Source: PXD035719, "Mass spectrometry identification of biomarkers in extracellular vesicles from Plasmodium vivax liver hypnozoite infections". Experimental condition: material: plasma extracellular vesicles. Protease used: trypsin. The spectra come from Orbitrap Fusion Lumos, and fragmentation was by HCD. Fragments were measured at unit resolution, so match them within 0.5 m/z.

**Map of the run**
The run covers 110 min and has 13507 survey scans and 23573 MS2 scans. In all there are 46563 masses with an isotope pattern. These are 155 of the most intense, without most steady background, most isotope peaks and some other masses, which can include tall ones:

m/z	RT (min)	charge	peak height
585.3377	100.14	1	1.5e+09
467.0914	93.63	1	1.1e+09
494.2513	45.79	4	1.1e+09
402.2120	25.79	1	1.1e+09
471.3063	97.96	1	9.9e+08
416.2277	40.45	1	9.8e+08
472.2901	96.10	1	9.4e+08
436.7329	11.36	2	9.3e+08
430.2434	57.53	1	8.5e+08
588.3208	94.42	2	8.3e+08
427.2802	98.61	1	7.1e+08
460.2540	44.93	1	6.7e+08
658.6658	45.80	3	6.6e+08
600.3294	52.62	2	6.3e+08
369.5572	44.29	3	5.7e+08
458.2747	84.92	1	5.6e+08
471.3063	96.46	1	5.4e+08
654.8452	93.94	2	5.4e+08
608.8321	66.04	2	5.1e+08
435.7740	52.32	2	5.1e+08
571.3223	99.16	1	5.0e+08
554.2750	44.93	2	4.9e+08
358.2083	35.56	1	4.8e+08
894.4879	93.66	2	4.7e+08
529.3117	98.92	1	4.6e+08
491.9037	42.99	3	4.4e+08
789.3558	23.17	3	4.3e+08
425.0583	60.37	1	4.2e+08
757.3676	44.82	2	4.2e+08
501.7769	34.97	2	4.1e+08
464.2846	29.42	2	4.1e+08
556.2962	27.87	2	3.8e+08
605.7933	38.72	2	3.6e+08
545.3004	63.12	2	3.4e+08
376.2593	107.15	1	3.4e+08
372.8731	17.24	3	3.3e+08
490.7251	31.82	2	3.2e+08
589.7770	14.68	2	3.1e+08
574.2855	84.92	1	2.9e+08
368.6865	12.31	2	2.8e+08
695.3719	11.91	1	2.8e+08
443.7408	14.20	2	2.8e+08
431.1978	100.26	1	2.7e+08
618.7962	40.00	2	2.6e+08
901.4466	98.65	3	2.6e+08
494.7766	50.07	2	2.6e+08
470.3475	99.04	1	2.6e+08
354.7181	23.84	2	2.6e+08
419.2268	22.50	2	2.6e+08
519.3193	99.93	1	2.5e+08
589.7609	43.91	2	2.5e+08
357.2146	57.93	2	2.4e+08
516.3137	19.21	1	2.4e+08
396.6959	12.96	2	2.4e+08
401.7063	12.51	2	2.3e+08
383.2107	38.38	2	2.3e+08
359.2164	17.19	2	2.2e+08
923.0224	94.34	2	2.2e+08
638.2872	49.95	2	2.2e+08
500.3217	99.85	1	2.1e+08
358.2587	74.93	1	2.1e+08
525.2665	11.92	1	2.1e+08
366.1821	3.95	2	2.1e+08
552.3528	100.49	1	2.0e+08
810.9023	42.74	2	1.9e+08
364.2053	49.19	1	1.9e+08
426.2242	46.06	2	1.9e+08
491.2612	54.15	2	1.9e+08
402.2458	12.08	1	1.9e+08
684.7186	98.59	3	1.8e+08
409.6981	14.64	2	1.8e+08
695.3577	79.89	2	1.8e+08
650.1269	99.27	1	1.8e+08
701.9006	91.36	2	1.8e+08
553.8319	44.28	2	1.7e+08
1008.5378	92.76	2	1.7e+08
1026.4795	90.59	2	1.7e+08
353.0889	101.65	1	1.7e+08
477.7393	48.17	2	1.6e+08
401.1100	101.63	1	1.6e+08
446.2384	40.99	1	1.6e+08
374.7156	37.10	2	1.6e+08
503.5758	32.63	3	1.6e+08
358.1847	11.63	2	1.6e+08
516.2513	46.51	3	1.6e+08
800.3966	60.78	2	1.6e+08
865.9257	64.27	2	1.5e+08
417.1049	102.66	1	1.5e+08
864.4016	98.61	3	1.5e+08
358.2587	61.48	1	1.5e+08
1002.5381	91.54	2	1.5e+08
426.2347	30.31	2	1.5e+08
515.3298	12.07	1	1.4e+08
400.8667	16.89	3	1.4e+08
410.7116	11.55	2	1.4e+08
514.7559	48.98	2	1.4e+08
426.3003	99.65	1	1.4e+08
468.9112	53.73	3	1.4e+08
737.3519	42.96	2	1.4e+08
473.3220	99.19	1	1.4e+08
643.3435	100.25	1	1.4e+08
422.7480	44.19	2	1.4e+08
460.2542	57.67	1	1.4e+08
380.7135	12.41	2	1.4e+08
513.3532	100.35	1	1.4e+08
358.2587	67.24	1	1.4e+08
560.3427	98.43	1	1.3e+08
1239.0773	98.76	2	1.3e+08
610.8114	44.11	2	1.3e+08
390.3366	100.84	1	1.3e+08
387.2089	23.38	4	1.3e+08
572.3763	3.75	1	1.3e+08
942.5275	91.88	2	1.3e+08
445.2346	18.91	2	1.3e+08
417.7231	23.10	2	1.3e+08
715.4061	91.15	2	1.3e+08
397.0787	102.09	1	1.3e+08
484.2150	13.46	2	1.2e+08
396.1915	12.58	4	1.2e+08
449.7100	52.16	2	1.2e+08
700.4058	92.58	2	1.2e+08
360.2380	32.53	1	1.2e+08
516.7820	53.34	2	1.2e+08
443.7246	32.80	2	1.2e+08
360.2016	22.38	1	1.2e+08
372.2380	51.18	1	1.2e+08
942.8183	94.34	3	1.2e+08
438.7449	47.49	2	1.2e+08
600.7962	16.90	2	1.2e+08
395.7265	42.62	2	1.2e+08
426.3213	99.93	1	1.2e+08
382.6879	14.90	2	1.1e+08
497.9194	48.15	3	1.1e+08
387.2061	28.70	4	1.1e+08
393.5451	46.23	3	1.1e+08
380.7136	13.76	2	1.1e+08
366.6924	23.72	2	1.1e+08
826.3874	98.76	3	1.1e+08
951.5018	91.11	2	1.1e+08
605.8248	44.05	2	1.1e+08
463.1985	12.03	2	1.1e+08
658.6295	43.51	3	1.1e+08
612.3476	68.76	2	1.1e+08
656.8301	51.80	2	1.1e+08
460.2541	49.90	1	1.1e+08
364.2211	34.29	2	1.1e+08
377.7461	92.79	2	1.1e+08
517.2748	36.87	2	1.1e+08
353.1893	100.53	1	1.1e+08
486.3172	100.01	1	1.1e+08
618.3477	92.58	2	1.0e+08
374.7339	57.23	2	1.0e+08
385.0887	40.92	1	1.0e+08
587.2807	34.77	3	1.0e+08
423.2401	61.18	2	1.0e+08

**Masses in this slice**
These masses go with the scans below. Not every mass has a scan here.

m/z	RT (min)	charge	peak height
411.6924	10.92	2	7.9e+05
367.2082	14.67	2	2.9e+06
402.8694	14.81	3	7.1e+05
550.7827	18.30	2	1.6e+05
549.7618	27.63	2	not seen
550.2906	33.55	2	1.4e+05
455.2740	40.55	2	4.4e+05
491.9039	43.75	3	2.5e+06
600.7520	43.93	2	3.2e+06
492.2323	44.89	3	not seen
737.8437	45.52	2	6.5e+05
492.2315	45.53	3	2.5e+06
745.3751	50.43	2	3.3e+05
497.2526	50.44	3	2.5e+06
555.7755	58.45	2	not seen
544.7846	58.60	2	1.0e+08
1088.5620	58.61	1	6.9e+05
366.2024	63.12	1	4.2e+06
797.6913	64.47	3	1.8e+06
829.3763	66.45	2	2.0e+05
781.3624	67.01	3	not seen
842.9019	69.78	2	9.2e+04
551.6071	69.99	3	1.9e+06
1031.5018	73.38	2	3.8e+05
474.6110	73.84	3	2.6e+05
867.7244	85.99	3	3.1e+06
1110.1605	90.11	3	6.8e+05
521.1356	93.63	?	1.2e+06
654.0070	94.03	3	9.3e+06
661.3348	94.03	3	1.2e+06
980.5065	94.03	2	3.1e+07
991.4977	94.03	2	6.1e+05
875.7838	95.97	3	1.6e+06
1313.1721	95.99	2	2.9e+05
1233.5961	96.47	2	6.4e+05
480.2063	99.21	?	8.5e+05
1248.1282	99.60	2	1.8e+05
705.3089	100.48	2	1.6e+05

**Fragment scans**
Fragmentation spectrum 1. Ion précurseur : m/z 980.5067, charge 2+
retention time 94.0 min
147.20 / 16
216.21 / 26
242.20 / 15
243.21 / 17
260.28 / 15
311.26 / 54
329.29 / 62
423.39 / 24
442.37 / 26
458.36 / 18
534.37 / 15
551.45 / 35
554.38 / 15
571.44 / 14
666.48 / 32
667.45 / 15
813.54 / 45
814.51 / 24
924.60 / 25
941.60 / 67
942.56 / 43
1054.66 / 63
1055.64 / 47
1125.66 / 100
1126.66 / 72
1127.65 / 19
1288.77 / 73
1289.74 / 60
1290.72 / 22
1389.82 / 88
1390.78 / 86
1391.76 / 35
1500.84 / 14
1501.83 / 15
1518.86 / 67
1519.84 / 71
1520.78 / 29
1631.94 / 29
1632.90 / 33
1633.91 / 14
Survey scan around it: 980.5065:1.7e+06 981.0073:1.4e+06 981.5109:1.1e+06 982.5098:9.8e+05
Match: LSQLETYAIQFDQYIK
Confidence: confident
Peak labels:
147.20,y1
242.20,y2-H2O
243.21,y2-NH3
260.28,y2
311.26,b3-H2O
329.29,b3
423.39,y3
442.37,b4
534.37,y4-NH3
551.45,y4
554.38,b5-NH3
571.44,b5
666.48,y5
667.45,y5 iso1
813.54,y6
814.51,y6 iso1
941.60,y7
942.56,y7 iso1
1054.66,y8
1055.64,y8 iso1
1125.66,y9
1126.66,y9 iso1
1288.77,y10
1289.74,y10 iso1
1389.82,y11
1390.78,y11 iso1
1500.84,y12-H2O
1501.83,y12-NH3
1518.86,y12
1519.84,b13-H2O
1520.78,b13-H2O iso1
1631.94,y13
1632.90,y13 iso1

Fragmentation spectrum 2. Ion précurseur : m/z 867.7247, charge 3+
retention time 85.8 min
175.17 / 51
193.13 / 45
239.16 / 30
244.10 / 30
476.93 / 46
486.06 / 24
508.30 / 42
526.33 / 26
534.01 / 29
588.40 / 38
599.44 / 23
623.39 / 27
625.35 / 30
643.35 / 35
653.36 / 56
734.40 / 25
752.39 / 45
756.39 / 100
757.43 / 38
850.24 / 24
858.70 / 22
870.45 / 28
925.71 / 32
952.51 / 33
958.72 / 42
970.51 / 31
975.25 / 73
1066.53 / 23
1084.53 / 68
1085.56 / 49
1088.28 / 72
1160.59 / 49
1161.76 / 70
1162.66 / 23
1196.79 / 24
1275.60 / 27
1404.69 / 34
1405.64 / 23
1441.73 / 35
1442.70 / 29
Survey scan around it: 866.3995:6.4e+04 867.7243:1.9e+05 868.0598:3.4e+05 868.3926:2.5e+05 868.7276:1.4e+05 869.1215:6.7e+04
Match: THSDSDILTNIEDPSSHVPEFSSS
Confidence: confident
Peak labels:
175.17,y2-H2O
193.13,y2
239.16,b2
486.06,b9²⁺
534.01,b10-H2O²⁺
599.44,b11²⁺
625.35,b6-H2O
643.35,b6
653.36,y6
734.40,y7-H2O
752.39,y7
756.39,b7
757.43,b7 iso1
925.71,b17²⁺
952.51,b9-H2O
970.51,b9
975.25,b18²⁺
1066.53,b10-H2O
1084.53,b10
1085.56,b10 iso1
1088.28,b20²⁺
1160.59,y11
1161.76,b21²⁺
1275.60,y12
1404.69,y13
1405.64,y13 iso1
1441.73,b13
1442.70,b13 iso1

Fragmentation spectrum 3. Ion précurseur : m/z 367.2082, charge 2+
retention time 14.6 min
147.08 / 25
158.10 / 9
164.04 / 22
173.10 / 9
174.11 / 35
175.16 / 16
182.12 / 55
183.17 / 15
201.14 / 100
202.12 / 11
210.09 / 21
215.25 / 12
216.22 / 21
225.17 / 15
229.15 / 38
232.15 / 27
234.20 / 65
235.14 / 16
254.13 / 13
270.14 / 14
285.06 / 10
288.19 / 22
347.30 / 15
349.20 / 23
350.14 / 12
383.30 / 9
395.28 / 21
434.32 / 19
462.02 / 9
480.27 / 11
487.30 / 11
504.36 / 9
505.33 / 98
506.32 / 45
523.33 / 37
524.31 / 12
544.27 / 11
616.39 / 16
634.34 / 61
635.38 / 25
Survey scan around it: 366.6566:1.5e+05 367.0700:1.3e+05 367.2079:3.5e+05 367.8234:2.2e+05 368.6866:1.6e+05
Match: VEASISK
Confidence: fairly confident
Peak labels:
147.08,y1
201.14,a2
229.15,b2
234.20,y2
347.30,y3
434.32,y4
487.30,y5-H2O
505.33,y5
616.39,y6-H2O
634.34,y6
635.38,y6 iso1

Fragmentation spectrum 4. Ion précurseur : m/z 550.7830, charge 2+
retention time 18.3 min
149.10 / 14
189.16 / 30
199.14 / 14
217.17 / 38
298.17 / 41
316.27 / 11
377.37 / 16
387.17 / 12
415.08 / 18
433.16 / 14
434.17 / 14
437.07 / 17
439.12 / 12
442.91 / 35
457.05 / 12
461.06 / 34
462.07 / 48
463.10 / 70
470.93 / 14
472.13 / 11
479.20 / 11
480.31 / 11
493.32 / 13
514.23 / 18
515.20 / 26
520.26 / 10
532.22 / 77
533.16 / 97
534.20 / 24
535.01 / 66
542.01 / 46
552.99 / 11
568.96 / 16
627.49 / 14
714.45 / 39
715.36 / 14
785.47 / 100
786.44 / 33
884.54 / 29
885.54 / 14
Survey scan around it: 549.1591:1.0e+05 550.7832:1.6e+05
Match: DTVASLHTEK
Confidence: confident
Peak labels:
189.16,a2
199.14,b2-H2O
217.17,b2
298.17,b3-H2O
316.27,b3
377.37,y3
387.17,b4
442.91,y8²⁺
493.32,y9²⁺
514.23,y4
542.01,precursor-H2O²⁺
627.49,y5
714.45,y6
715.36,y6 iso1
785.47,y7
786.44,y7 iso1
884.54,y8
885.54,y8 iso1

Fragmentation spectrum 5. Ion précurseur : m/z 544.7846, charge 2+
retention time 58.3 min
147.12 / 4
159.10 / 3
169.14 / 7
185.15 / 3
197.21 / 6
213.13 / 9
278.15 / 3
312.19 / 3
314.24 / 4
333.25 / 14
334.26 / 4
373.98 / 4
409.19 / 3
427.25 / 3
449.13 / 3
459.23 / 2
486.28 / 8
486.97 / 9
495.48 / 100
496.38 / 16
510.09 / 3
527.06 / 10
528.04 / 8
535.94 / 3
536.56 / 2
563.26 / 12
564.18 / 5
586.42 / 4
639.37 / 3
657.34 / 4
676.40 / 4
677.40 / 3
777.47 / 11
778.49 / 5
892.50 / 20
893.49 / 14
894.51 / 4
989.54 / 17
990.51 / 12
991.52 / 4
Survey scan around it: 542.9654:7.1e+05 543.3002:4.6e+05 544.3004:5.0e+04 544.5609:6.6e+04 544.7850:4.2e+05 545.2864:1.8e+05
Match: VPDTITEWK
Confidence: confident
Peak labels:
147.12,y1
159.10,imm(W)
169.14,a2
197.21,b2
312.19,b3
333.25,y2
486.28,y8-H2O²⁺
495.48,y8²⁺
535.94,precursor-H2O²⁺
563.26,y4
564.18,y4 iso1
676.40,y5
777.47,y6
778.49,y6 iso1
892.50,y7
893.49,y7 iso1
989.54,y8
990.51,y8 iso1

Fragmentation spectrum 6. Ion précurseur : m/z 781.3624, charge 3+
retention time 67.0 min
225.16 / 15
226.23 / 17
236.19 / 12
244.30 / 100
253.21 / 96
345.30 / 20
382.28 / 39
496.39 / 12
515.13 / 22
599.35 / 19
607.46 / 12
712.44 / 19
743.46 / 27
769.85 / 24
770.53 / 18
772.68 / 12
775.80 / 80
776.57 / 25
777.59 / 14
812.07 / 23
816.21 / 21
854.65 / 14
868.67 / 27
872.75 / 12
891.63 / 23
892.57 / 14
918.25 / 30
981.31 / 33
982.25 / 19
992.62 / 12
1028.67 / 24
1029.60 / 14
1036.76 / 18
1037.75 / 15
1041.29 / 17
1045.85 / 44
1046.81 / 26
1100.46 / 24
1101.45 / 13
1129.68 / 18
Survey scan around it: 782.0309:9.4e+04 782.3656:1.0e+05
Match: DHENCISGEDITHNGIVYTPK
Confidence: fairly confident
Peak labels:
225.16,a2
226.23,y2-H2O
244.30,y2
253.21,b2
345.30,y3
382.28,b3
496.39,b4 or y13³⁺
515.13,y9²⁺
599.35,b5
607.46,y5
712.44,b6
772.68,y14²⁺
775.80,precursor-H2O³⁺
777.59,y7
812.07,b15²⁺
816.21,y15²⁺
868.67,b16²⁺
872.75,y16²⁺
891.63,y8
892.57,y8 iso1
918.25,b17²⁺
981.31,y18²⁺
1028.67,y9
1029.60,y9 iso1
1036.76,y19-H2O²⁺
1041.29,b19-H2O²⁺
1045.85,y19²⁺
1100.46,b10
1101.45,b10 iso1
1129.68,y10

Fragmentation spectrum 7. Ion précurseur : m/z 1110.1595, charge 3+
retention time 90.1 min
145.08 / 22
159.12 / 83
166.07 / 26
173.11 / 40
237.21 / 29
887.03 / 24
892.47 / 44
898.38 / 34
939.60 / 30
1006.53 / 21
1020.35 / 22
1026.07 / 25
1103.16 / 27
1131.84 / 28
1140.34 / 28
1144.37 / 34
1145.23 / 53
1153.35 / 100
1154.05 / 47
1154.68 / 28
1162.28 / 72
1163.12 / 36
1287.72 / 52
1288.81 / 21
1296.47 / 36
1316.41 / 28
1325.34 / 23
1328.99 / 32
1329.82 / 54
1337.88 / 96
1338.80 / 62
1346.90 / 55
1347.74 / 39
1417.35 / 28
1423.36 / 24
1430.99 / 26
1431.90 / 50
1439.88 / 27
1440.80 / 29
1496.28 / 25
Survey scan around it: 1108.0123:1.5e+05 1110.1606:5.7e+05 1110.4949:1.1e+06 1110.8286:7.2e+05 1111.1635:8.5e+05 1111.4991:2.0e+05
Match: QLNYQHSDGSYSTFGNHGGGNTPGNTWLTAF
Confidence: fairly confident
Peak labels:
159.12,imm(W)
166.07,y1
237.21,y2
898.38,b26³⁺
1006.53,y9
1026.07,b19²⁺
1162.28,b22²⁺
1296.47,b25²⁺
1346.90,b26²⁺
1430.99,b27-H2O²⁺ or b27-NH3²⁺
1439.88,b27²⁺
1496.28,b28²⁺

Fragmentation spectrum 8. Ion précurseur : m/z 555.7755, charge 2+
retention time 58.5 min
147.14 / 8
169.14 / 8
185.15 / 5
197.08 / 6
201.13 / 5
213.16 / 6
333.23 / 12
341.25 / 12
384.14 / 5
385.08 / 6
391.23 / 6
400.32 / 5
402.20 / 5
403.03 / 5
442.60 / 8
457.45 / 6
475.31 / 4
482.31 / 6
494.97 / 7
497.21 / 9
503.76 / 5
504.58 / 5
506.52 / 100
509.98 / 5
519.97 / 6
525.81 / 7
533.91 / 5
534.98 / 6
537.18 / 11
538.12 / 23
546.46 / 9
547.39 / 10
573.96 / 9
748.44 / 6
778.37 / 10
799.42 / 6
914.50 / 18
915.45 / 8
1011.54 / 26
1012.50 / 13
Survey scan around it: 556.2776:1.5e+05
Relative to scan 5, this peptide measures about 21.98 Da heavier. The peaks in common include scan 5's b2, y1 and y2. Shifted by that mass, divided by the ion's charge: that scan's y6 to 799.42, y7 to 914.50, y8 to 1011.54, y8²⁺ to 506.52.
Match: VPDTITEWK, carrying a sodium ion in place of a proton (+21.982 Da) at an undetermined site
Confidence: fairly confident
Peak labels:
147.14,y1
169.14,a2
197.08,b2
333.23,y2
391.23,y6-H2O²⁺
400.32,y6²⁺
497.21,y8-H2O²⁺
506.52,y8²⁺
778.37,b7
799.42,y6
914.50,y7
915.45,y7 iso1
1011.54,y8
1012.50,y8 iso1

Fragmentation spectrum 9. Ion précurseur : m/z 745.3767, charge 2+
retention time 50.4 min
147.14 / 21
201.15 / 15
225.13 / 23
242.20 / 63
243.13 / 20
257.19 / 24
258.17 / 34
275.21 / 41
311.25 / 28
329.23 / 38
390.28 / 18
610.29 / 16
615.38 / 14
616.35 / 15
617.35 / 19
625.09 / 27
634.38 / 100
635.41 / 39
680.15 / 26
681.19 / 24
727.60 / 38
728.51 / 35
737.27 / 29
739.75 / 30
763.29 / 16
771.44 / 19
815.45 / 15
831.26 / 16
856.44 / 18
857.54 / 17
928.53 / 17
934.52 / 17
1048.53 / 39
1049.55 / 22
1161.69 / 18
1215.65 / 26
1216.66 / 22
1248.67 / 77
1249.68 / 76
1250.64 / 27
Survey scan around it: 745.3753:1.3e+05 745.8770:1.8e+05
Match: IQSINYHPFDQK
Confidence: confident
Peak labels:
147.14,y1
225.13,b2-NH3
242.20,b2
257.19,y2-H2O
258.17,y2-NH3
275.21,y2
311.25,b3-H2O
329.23,b3
390.28,y3
616.35,y5-H2O
617.35,y5-NH3
625.09,y10²⁺
634.38,y5
635.41,y5 iso1
771.44,y6
856.44,b7
934.52,y7
1048.53,y8
1049.55,y8 iso1
1161.69,y9
1215.65,b10
1216.66,b10 iso1
1248.67,y10

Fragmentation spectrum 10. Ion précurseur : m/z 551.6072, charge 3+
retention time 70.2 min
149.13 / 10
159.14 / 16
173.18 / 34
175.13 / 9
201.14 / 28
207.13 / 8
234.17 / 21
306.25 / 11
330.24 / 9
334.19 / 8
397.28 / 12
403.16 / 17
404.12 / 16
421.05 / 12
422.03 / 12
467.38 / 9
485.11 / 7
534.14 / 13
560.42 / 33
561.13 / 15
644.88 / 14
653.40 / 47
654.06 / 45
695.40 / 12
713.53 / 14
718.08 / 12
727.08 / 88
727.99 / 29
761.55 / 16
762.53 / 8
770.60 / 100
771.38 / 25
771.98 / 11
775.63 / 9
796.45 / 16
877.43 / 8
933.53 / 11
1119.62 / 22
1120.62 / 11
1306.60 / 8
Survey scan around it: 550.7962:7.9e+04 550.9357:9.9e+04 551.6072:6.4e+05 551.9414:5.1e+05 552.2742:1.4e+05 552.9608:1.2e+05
Match: LSFWGEHTGQLYSK
Confidence: confident
Peak labels:
159.14,imm(W)
173.18,a2
201.14,b2
234.17,y2
330.24,b3-H2O
397.28,y3
467.38,y8²⁺
485.11,y12³⁺
560.42,y10²⁺
653.40,y11²⁺
695.40,y6
718.08,y12-H2O²⁺
727.08,y12²⁺
761.55,y13-H2O²⁺
770.60,y13²⁺
796.45,y7
933.53,y8
1119.62,y10
1120.62,y10 iso1

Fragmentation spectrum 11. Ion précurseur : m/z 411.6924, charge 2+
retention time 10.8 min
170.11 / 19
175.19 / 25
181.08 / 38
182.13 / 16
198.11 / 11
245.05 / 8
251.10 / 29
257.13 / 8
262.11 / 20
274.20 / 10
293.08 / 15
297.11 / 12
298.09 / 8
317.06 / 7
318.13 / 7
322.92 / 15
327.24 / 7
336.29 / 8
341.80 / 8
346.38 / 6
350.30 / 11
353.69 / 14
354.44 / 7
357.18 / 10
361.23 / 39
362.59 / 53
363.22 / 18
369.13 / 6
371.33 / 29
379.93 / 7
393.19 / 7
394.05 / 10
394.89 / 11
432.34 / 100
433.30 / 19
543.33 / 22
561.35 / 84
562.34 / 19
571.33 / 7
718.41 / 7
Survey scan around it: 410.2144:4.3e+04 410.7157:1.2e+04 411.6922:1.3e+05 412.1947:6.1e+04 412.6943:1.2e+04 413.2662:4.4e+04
Match: NM(ox)EASVR
Confidence: confident
Peak labels:
175.19,y1
245.05,b2-NH3
257.13,y2-NH3
262.11,b2
274.20,y2
361.23,y3
363.22,a3
432.34,y4
433.30,y4 iso1
543.33,y5-H2O
561.35,y5
562.34,y5 iso1

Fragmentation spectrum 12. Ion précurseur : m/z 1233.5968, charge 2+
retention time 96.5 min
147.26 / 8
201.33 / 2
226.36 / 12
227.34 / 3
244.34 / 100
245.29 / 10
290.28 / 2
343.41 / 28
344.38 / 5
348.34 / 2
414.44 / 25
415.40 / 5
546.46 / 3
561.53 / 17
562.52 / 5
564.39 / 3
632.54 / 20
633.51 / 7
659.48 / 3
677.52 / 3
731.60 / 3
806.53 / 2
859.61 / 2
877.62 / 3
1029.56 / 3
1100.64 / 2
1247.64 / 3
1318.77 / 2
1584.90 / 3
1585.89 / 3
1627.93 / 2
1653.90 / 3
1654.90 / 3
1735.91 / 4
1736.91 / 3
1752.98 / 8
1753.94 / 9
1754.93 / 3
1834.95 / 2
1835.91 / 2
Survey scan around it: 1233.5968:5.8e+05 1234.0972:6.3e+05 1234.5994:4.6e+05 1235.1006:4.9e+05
Match: SLFTDLEAENDVLHC[+47.9847]VAFAVPK
Confidence: doubtful
Peak labels:
147.26,y1
201.33,b2
226.36,y2-H2O
244.34,y2
343.41,y3
348.34,b3
414.44,y4
415.40,y4 iso1
546.46,b5-H2O
561.53,y5
562.52,y5 iso1
564.39,b5
632.54,y6
633.51,y6 iso1
659.48,b6-H2O
677.52,b6
731.60,y7
806.53,b7
859.61,b8-H2O
877.62,b8
1584.90,b14
1585.89,b14 iso1
1735.91,b15
1736.91,b15 iso1
1834.95,b16
1835.91,b16 iso1

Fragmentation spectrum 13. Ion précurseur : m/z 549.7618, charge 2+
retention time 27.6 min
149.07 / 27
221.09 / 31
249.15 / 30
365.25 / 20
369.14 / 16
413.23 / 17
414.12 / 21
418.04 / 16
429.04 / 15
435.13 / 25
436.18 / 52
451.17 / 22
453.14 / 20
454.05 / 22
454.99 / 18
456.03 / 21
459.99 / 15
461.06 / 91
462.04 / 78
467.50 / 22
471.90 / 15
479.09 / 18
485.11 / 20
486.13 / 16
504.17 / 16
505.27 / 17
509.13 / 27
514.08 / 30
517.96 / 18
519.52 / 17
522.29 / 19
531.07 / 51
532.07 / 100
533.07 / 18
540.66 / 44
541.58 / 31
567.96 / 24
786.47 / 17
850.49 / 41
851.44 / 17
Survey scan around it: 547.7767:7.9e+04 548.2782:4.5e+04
Match: M(ox)TSDVLAAM(ox)K
Confidence: fairly confident
Peak labels:
221.09,a2
249.15,b2
365.25,y3
436.18,y4
451.17,b4
522.29,a5
540.66,precursor-H2O²⁺
850.49,y8
851.44,y8 iso1

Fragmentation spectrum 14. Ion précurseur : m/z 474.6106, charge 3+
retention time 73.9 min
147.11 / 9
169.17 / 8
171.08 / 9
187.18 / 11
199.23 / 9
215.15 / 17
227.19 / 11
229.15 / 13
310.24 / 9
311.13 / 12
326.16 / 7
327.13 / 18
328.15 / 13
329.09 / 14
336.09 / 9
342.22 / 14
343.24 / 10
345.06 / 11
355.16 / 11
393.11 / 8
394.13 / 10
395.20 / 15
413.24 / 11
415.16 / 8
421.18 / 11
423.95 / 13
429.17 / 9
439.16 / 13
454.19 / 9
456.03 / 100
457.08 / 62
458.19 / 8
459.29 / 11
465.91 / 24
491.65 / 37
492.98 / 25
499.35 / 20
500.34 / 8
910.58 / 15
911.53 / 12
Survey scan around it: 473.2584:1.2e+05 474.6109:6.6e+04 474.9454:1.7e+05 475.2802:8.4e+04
Match: VDLLAPM(ox)IVHGIK
Confidence: confident
Peak labels:
147.11,y1
187.18,a2
215.15,b2
310.24,b3-H2O
454.19,y4
456.03,y8²⁺
491.65,y9²⁺
910.58,y8

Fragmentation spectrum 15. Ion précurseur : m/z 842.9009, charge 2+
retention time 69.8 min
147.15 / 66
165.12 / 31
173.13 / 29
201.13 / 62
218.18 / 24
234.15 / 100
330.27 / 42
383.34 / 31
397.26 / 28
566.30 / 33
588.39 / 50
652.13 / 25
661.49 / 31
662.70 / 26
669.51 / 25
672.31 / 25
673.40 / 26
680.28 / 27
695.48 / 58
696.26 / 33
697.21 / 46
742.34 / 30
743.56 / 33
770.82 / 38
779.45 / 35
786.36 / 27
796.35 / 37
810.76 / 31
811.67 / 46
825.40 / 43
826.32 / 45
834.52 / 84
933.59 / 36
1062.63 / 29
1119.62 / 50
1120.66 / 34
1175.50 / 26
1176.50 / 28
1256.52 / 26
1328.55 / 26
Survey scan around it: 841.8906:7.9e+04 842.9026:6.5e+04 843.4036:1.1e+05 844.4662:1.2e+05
Against scan 10, this peptide measures about 31.99 Da heavier. Recurring here: scan 10's b2, y2, y3, y6, y7, y8 and y10. Shifted by that mass, divided by the ion's charge: scan 10's y11²⁺ to 669.51, y13²⁺ to 786.36.
Match: LSFW(diox)GEHTGQLYSK
Confidence: fairly confident
Peak labels:
147.15,y1
173.13,a2
201.13,b2
234.15,y2
330.27,b3-H2O
397.26,y3
566.30,b4
588.39,b10²⁺
669.51,y11²⁺
695.48,y6
786.36,y13²⁺
796.35,y7
933.59,y8
1062.63,y9
1119.62,y10
1120.66,y10 iso1
1175.50,b10

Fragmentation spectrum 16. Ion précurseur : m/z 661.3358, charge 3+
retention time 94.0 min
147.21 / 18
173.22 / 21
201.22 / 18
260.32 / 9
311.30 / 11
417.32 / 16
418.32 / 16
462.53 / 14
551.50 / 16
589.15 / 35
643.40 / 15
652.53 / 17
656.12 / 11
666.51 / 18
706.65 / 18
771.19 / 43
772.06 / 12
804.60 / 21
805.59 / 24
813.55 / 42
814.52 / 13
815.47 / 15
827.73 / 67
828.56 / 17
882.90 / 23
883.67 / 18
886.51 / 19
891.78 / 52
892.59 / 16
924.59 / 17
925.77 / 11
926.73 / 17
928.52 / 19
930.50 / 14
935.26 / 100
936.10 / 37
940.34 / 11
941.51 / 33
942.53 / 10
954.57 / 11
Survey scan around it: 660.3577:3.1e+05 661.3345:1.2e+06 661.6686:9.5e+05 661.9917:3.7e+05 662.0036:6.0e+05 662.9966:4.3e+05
Relative to scan 1, this peptide measures about 21.99 Da heavier. Shared peaks include scan 1's y1, y2, y4, y5, y6 and y7.
Match: LSQLETYAIQFDQYIK, carrying a sodium ion in place of a proton (+21.982 Da) at an undetermined site
Confidence: fairly confident
Peak labels:
147.21,y1
173.22,a2
201.22,b2
260.32,y2
311.30,b3-H2O
551.50,y4
666.51,y5
771.19,y12²⁺
813.55,y6
814.52,y6 iso1
827.73,y13²⁺
891.78,y14²⁺
928.52,b8
935.26,y15²⁺
941.51,y7
942.53,y7 iso1

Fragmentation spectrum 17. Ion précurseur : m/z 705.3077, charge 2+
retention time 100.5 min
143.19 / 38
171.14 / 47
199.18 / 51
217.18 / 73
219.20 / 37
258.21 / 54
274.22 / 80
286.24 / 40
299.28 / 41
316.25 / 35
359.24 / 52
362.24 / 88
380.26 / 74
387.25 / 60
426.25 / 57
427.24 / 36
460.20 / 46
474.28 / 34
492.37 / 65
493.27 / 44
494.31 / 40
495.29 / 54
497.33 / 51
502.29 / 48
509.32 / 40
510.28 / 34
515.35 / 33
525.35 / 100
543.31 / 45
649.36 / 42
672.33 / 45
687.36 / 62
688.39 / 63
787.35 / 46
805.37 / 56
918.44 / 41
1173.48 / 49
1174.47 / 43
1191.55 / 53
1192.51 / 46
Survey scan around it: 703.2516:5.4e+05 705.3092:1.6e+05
Match: ESYYFDLTDGLS
Confidence: fairly confident
Peak labels:
199.18,b2-H2O
217.18,b2
219.20,y2
362.24,b3-H2O
380.26,b3
492.37,y5
515.35,a4
525.35,b4-H2O
543.31,b4
672.33,b5-H2O
787.35,b6-H2O
805.37,b6
918.44,b7
1191.55,b10
1192.51,b10 iso1

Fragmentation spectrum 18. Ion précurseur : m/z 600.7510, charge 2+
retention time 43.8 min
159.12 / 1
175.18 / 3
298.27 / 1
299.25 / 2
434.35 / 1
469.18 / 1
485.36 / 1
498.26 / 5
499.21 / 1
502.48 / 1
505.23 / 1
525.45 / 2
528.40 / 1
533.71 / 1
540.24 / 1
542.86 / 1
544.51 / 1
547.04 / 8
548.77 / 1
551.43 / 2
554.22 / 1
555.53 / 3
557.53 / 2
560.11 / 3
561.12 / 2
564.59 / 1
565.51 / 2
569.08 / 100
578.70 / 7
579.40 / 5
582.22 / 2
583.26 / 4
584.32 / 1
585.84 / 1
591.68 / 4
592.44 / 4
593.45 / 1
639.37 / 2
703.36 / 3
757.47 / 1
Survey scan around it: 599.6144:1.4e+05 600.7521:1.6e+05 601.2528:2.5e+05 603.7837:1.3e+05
Match: TSTADYAM(ox)FR and a sodium ion in place of a proton (+21.982 Da), position not fixed by the fragments
Confidence: doubtful
Peak labels:
175.18,y1
498.26,b5
499.21,b5 iso1
703.36,y5

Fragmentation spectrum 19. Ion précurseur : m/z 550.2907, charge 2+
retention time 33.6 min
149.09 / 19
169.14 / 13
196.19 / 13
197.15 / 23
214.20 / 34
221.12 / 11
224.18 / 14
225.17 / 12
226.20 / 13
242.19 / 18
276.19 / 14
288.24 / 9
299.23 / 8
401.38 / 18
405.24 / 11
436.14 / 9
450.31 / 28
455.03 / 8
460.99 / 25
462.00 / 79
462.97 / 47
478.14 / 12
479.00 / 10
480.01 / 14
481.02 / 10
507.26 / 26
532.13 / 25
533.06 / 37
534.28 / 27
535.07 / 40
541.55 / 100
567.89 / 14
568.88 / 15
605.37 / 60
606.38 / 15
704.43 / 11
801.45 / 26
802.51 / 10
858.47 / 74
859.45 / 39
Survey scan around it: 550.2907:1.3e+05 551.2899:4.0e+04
Match: QLGPVAEETR
Confidence: confident
Peak labels:
214.20,a2
224.18,b2-H2O
242.19,b2
276.19,y2
299.23,b3
401.38,y7²⁺
405.24,y3
534.28,y4
541.55,precursor-H2O²⁺
605.37,y5
606.38,y5 iso1
704.43,y6
801.45,y7
802.51,y7 iso1
858.47,y8
859.45,y8 iso1

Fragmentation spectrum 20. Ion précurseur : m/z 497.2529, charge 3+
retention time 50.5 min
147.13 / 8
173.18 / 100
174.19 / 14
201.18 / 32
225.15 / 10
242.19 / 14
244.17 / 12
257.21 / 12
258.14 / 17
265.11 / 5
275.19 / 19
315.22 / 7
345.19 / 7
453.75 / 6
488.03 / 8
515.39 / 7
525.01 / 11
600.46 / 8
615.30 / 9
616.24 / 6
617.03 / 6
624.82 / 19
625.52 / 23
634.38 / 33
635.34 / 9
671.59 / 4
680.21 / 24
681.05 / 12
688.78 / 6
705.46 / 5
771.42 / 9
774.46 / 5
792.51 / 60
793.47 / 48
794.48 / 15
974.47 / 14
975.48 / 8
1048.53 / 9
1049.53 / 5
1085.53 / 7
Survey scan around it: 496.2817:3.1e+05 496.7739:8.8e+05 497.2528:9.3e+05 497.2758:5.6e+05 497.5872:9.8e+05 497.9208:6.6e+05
Same neutral mass as scan 9, in a different charge state and at about the same time. Recurring here: scan 9's b2, y1, y2, y5, y6, y8 and y10²⁺.
Match: IQSINYHPFDQK
Confidence: confident
Peak labels:
147.13,y1
225.15,b2-NH3
242.19,b2
257.21,y2-H2O
258.14,y2-NH3 or y6³⁺
275.19,y2
525.01,y8²⁺
624.82,y10²⁺
634.38,y5
635.34,y5 iso1
688.78,y11²⁺
771.42,y6
1048.53,y8
1049.53,y8 iso1

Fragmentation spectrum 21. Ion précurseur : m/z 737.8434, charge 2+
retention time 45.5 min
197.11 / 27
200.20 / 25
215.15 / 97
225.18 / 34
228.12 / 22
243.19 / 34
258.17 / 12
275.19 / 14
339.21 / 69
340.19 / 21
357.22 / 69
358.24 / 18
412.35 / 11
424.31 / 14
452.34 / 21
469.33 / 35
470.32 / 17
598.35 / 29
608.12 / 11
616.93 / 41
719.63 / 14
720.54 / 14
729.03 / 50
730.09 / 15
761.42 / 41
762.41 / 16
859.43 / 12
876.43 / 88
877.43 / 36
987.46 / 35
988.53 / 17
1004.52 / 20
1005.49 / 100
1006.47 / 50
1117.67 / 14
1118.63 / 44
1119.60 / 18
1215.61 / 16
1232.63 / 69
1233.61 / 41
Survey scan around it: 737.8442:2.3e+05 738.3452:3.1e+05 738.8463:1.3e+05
Match: EINLQ(deam)DYEGHQK
Confidence: fairly confident
Peak labels:
215.15,a2
225.18,b2-H2O
243.19,b2
258.17,y2-NH3
275.19,y2
339.21,b3-H2O
357.22,b3
358.24,b3 iso1
412.35,y3
452.34,b4-H2O
469.33,y4
470.32,b4
598.35,y5
616.93,y10²⁺
729.03,precursor-H2O²⁺
761.42,y6
762.41,y6 iso1
859.43,b7-H2O or y7-NH3
876.43,y7
1005.49,y8
1118.63,y9
1119.60,y9 iso1
1215.61,y10-NH3
1232.63,y10
1233.61,y10 iso1

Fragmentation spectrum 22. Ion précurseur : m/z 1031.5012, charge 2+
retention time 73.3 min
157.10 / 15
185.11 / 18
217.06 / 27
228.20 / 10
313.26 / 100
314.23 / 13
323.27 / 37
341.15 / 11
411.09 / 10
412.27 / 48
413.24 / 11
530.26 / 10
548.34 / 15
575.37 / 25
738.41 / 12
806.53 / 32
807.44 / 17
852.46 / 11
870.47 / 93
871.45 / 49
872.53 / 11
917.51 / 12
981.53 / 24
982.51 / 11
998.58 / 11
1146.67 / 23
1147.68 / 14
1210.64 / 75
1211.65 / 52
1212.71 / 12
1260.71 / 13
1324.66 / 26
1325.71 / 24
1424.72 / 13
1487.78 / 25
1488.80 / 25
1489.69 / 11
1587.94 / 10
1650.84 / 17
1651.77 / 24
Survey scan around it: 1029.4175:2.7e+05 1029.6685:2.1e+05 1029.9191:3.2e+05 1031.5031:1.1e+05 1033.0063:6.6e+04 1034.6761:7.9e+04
Match: AIQVYYNPDQPPKPGM(ox)ID
Confidence: leaning
Next best: AIQVYYNPDQPPKP(ox)GMID (doubtful)
The fragments leave the site open.
Peak labels under the best match:
157.10,a2
185.11,b2
313.26,b3
412.27,b4
413.24,b4 iso1
530.26,y5-H2O
548.34,y5
575.37,b5
738.41,b6
806.53,b14²⁺
852.46,b7
870.47,y8
871.45,y8 iso1
981.53,y9-NH3
982.51,y9-NH3 iso1
998.58,y9
1210.64,y11
1211.65,y11 iso1
1324.66,y12
1325.71,y12 iso1
1487.78,y13
1488.80,y13 iso1
1650.84,y14
1651.77,b15-NH3

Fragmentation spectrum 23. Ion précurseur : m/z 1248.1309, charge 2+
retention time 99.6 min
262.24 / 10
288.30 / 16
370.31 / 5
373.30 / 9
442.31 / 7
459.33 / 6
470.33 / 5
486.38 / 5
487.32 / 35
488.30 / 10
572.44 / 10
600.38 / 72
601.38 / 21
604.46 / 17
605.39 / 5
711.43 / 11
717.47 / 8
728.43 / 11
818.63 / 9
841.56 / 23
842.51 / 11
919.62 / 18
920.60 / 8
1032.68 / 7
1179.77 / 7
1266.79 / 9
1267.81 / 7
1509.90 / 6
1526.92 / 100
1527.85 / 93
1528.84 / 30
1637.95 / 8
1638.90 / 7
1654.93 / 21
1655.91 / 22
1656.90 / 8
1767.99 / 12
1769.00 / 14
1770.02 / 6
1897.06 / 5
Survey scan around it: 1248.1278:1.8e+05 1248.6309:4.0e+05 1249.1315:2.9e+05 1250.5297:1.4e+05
Match: (pyro)-QNFNLQLQPYSFITTLSNDLR
Confidence: confident
Peak labels:
288.30,y2
373.30,b3
459.33,a4
470.33,b4-NH3
487.32,b4
488.30,b4 iso1
572.44,a5
600.38,b5
601.38,b5 iso1
604.46,y5
605.39,y5 iso1
711.43,b6-NH3
717.47,y6
728.43,b6
818.63,y7
841.56,b7
842.51,b7 iso1
919.62,y8
920.60,y8 iso1
1032.68,y9
1179.77,y10
1266.79,y11
1267.81,y11 iso1
1509.90,y13-NH3
1526.92,y13
1527.85,y13 iso1
1637.95,y14-NH3
1638.90,y14-NH3 iso1
1654.93,y14
1655.91,y14 iso1
1767.99,y15
1769.00,y15 iso1

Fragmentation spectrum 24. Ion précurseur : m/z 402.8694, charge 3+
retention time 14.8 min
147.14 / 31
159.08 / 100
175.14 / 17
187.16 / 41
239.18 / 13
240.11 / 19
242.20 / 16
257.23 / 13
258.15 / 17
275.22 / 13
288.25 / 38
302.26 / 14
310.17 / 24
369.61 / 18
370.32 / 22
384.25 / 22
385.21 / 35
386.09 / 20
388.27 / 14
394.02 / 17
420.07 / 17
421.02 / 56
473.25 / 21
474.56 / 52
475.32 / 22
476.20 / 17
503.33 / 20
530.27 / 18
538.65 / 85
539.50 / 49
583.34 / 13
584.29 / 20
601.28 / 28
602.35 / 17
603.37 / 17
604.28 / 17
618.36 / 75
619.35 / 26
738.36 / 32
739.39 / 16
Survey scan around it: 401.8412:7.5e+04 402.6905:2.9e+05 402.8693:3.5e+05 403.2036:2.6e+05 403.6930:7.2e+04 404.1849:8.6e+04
Match: LQQVHQYM(diox)K
Confidence: fairly confident
Peak labels:
147.14,y1
242.20,b2
310.17,y2
369.61,y5²⁺
370.32,b3
473.25,y3
584.29,y4-NH3
601.28,y4
738.36,y5
739.39,y5 iso1

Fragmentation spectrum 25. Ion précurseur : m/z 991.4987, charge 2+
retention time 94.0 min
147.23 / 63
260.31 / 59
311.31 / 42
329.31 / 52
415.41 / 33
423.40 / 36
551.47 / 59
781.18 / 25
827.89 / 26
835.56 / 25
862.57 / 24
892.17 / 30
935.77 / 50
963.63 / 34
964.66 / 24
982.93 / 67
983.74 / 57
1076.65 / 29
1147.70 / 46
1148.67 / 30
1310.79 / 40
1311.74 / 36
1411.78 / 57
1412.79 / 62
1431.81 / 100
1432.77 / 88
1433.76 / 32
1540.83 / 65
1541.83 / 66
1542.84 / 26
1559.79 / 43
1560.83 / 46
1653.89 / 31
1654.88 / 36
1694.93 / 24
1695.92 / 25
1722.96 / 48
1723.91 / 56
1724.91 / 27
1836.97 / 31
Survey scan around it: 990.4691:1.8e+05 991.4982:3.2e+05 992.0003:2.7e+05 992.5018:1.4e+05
Same neutral mass as scan 16, in a different charge state and at about the same time. A modification may sit on another residue here, which would move the fragments between the two sites. Shared peaks include scan 16's y1, y2, y4 and y13²⁺.
Match: LSQLETYAIQFDQYIK, carrying a sodium ion in place of a proton (+21.982 Da) at an undetermined site
Confidence: fairly confident
Peak labels:
147.23,y1
260.31,y2
311.31,b3-H2O
329.31,b3
423.40,y3
551.47,y4
827.89,y13²⁺
835.56,y6 or b7
963.63,y7
964.66,y7 iso1
982.93,precursor-H2O²⁺
1076.65,y8
1147.70,y9
1148.67,y9 iso1
1310.79,y10
1311.74,y10 iso1
1411.78,y11
1412.79,y11 iso1
1431.81,b12
1432.77,b12 iso1
1540.83,y12
1541.83,y12 iso1
1559.79,b13
1560.83,b13 iso1
1653.89,y13
1654.88,y13 iso1
1694.93,a14
1722.96,b14
1723.91,b14 iso1

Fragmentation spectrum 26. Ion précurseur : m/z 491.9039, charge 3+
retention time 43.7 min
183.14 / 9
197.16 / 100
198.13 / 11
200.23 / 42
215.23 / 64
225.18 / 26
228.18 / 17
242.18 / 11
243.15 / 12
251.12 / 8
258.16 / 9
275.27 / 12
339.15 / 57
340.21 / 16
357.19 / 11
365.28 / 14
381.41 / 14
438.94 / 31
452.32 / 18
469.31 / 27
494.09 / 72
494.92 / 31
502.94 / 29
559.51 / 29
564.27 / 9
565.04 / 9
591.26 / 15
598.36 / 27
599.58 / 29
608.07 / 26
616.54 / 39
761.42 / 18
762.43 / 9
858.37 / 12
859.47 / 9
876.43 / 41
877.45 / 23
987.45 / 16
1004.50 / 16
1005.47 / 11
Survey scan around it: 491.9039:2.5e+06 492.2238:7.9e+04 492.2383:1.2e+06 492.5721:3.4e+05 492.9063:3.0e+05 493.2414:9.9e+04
Relative to scan 21, the neutral mass is about 0.98 Da lighter. Recurring here: scan 21's b2, b3, y2, y4, y6 and y10²⁺.
Match: EINLQDYEGHQK
Confidence: confident
Peak labels:
215.23,a2
225.18,b2-H2O
243.15,b2
258.16,y2-NH3
275.27,y2
339.15,b3-H2O
357.19,b3
381.41,y6²⁺
438.94,y7²⁺ or b7²⁺
452.32,b4-H2O or y4-NH3
469.31,y4
502.94,y8²⁺
559.51,y9²⁺
591.26,b10-H2O²⁺
598.36,y5 or b5
616.54,y10²⁺
761.42,y6
762.43,y6 iso1
876.43,y7 or b7
987.45,b8-H2O or y8-NH3
1004.50,y8

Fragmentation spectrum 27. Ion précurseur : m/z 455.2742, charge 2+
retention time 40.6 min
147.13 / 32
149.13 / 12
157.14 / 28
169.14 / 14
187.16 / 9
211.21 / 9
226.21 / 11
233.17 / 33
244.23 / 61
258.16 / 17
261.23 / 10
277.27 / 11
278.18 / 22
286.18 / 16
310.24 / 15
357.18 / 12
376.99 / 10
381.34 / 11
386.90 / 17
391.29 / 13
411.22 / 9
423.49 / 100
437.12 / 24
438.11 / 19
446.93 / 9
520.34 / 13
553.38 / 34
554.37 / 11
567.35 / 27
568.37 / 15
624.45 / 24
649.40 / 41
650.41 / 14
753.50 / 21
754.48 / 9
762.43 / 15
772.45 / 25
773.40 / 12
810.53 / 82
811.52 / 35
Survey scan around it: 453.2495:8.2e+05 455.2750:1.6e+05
Match: VGEAPLVPK
Confidence: confident
Peak labels:
147.13,y1
157.14,b2
226.21,y2-H2O
244.23,y2
258.16,a3
277.27,y5²⁺
286.18,b3
357.18,b4
553.38,y5
554.37,y5 iso1
567.35,b6
624.45,y6
753.50,y7
754.48,y7 iso1
810.53,y8
811.52,y8 iso1

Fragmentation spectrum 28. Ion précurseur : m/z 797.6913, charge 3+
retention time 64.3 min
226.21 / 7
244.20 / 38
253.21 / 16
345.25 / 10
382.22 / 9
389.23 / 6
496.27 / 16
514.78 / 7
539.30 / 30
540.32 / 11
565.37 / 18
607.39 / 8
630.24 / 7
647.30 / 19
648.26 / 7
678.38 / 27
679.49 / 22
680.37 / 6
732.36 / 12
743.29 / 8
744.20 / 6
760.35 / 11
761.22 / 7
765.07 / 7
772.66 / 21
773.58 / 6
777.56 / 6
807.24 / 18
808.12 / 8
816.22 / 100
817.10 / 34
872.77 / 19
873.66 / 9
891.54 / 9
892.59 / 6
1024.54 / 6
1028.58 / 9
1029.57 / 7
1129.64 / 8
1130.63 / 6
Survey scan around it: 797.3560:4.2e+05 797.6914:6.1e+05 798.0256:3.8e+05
Match: DHENC[+45.9877]ISGEDITHN[+0.9840]GIVYTPK with an M+2 precursor
Confidence: tentative
Next best: DHENC[+45.9877]ISGEDITHNGIVYTPK with an M+3 precursor (doubtful)
Either deamidation, or the instrument picked a heavier isotope.
Peak labels under the best match:
226.21,y2-H2O
244.20,y2
253.21,b2
345.25,y3
382.22,b3
389.23,y7²⁺
496.27,b4
607.39,y5
630.24,b11²⁺
777.56,y7
816.22,y15²⁺
872.77,y16²⁺

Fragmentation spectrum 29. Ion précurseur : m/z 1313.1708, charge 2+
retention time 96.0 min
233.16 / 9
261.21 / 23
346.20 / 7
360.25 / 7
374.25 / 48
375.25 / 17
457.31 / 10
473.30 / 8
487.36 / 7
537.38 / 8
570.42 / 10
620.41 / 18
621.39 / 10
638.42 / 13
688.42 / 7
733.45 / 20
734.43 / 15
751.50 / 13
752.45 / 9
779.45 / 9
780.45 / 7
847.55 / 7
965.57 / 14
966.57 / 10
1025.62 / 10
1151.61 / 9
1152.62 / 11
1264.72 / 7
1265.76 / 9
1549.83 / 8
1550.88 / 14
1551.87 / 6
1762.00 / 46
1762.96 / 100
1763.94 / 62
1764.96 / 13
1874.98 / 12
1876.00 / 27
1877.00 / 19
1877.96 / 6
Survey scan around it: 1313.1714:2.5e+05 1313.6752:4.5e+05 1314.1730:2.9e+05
Match: M(ox)LIYTILPDGEVIADSVNFEIEK
Confidence: confident
Peak labels:
233.16,a2
261.21,b2
346.20,a3
374.25,b3
375.25,b3 iso1
537.38,b4
620.41,b5-H2O
621.39,b5-H2O iso1
638.42,b5
733.45,b6-H2O
751.50,b6
779.45,y6
847.55,b7-NH3
965.57,y8
966.57,y8 iso1
1151.61,y10
1264.72,y11
1549.83,y14
1762.00,y16
1874.98,y17

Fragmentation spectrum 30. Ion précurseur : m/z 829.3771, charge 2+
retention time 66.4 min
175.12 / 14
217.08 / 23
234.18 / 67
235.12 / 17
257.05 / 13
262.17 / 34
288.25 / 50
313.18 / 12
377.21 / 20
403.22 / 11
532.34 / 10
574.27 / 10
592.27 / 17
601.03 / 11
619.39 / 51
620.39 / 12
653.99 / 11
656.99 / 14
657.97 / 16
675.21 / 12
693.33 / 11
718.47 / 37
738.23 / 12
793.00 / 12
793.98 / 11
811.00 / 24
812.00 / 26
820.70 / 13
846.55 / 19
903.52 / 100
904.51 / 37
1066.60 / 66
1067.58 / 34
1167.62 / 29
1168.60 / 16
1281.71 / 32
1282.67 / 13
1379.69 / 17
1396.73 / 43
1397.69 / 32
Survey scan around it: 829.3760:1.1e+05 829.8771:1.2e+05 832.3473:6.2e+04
Match: NFDNTYGQVSEDLR
Confidence: confident
Peak labels:
175.12,y1
234.18,a2
262.17,b2
288.25,y2
377.21,b3
403.22,y3
532.34,y4
574.27,b5-H2O
592.27,b5
619.39,y5
620.39,y5 iso1
718.47,y6
738.23,b6-NH3
820.70,precursor-H2O²⁺
846.55,y7
903.52,y8
904.51,y8 iso1
1066.60,y9
1067.58,y9 iso1
1167.62,y10
1168.60,y10 iso1
1281.71,y11
1282.67,y11 iso1
1379.69,y12-NH3
1396.73,y12
1397.69,y12 iso1

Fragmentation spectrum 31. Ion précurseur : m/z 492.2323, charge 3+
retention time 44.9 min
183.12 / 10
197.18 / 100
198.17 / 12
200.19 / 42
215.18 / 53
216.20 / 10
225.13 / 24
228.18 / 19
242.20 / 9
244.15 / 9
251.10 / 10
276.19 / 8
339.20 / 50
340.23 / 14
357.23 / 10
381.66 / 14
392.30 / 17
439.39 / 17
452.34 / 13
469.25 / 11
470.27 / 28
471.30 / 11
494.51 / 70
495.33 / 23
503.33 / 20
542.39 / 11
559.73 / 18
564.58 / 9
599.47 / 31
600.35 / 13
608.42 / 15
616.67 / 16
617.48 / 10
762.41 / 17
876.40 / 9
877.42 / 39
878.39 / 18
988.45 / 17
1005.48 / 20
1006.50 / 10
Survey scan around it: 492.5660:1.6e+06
Relative to scan 26, this peptide measures about 0.99 Da heavier. Recurring here: that scan's b3, y6²⁺ and y9²⁺.
Match: EINLQDYEGHQ(deam)K
Confidence: fairly confident
Peak labels:
215.18,a2
225.13,b2-H2O
276.19,y2
339.20,b3-H2O
357.23,b3
381.66,y6²⁺
439.39,y7²⁺
452.34,b4-H2O or y4-H2O
470.27,y4 or b4
494.51,b8-H2O²⁺ or y8-H2O²⁺
503.33,y8²⁺ or b8²⁺
559.73,y9²⁺
599.47,y5
762.41,y6
876.40,b7
877.42,y7
878.39,y7 iso1
988.45,y8-NH3 or b8-NH3
1005.48,y8 or b8

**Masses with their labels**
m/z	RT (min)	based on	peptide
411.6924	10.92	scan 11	NM(ox)EASVR
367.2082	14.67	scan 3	VEASISK
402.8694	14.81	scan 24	LQQVHQYM(diox)K
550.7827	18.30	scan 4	DTVASLHTEK
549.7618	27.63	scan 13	M(ox)TSDVLAAM(ox)K
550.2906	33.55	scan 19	QLGPVAEETR
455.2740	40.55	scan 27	VGEAPLVPK
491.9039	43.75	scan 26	EINLQDYEGHQK
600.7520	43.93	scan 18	TSTADYAM(ox)FR plus a sodium ion in place of a proton (+21.982 Da), site not determined (only a guess)
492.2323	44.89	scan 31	EINLQDYEGHQ(deam)K
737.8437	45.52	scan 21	EINLQ(deam)DYEGHQK
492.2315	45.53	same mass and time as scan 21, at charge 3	EINLQ(deam)DYEGHQK
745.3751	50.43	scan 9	IQSINYHPFDQK
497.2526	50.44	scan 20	IQSINYHPFDQK
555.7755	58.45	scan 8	VPDTITEWK with a sodium ion in place of a proton (+21.982 Da); the site is not settled
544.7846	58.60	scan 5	VPDTITEWK
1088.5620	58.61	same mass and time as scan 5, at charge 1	VPDTITEWK
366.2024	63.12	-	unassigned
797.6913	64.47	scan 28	DHENC[+45.9877]ISGEDITHN[+0.9840]GIVYTPK with an M+2 precursor (uncertain)
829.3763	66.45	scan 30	NFDNTYGQVSEDLR
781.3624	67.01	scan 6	DHENCISGEDITHNGIVYTPK
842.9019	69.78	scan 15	LSFW(diox)GEHTGQLYSK
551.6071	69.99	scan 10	LSFWGEHTGQLYSK
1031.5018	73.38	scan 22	AIQVYYNPDQPPKPGM(ox)ID (site uncertain)
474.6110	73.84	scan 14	VDLLAPM(ox)IVHGIK
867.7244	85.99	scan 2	THSDSDILTNIEDPSSHVPEFSSS
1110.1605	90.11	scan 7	QLNYQHSDGSYSTFGNHGGGNTPGNTWLTAF
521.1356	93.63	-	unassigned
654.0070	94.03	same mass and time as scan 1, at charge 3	LSQLETYAIQFDQYIK
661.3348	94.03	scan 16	LSQLETYAIQFDQYIK + a sodium ion in place of a proton (+21.982 Da) (site open)
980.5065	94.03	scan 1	LSQLETYAIQFDQYIK
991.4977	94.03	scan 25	LSQLETYAIQFDQYIK + a sodium ion in place of a proton (+21.982 Da) (site open)
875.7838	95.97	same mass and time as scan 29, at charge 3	M(ox)LIYTILPDGEVIADSVNFEIEK
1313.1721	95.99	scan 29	M(ox)LIYTILPDGEVIADSVNFEIEK
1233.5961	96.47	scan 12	SLFTDLEAENDVLHC[+47.9847]VAFAVPK (only a guess)
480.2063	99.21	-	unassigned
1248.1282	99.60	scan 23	(pyro)-QNFNLQLQPYSFITTLSNDLR
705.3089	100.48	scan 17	ESYYFDLTDGLS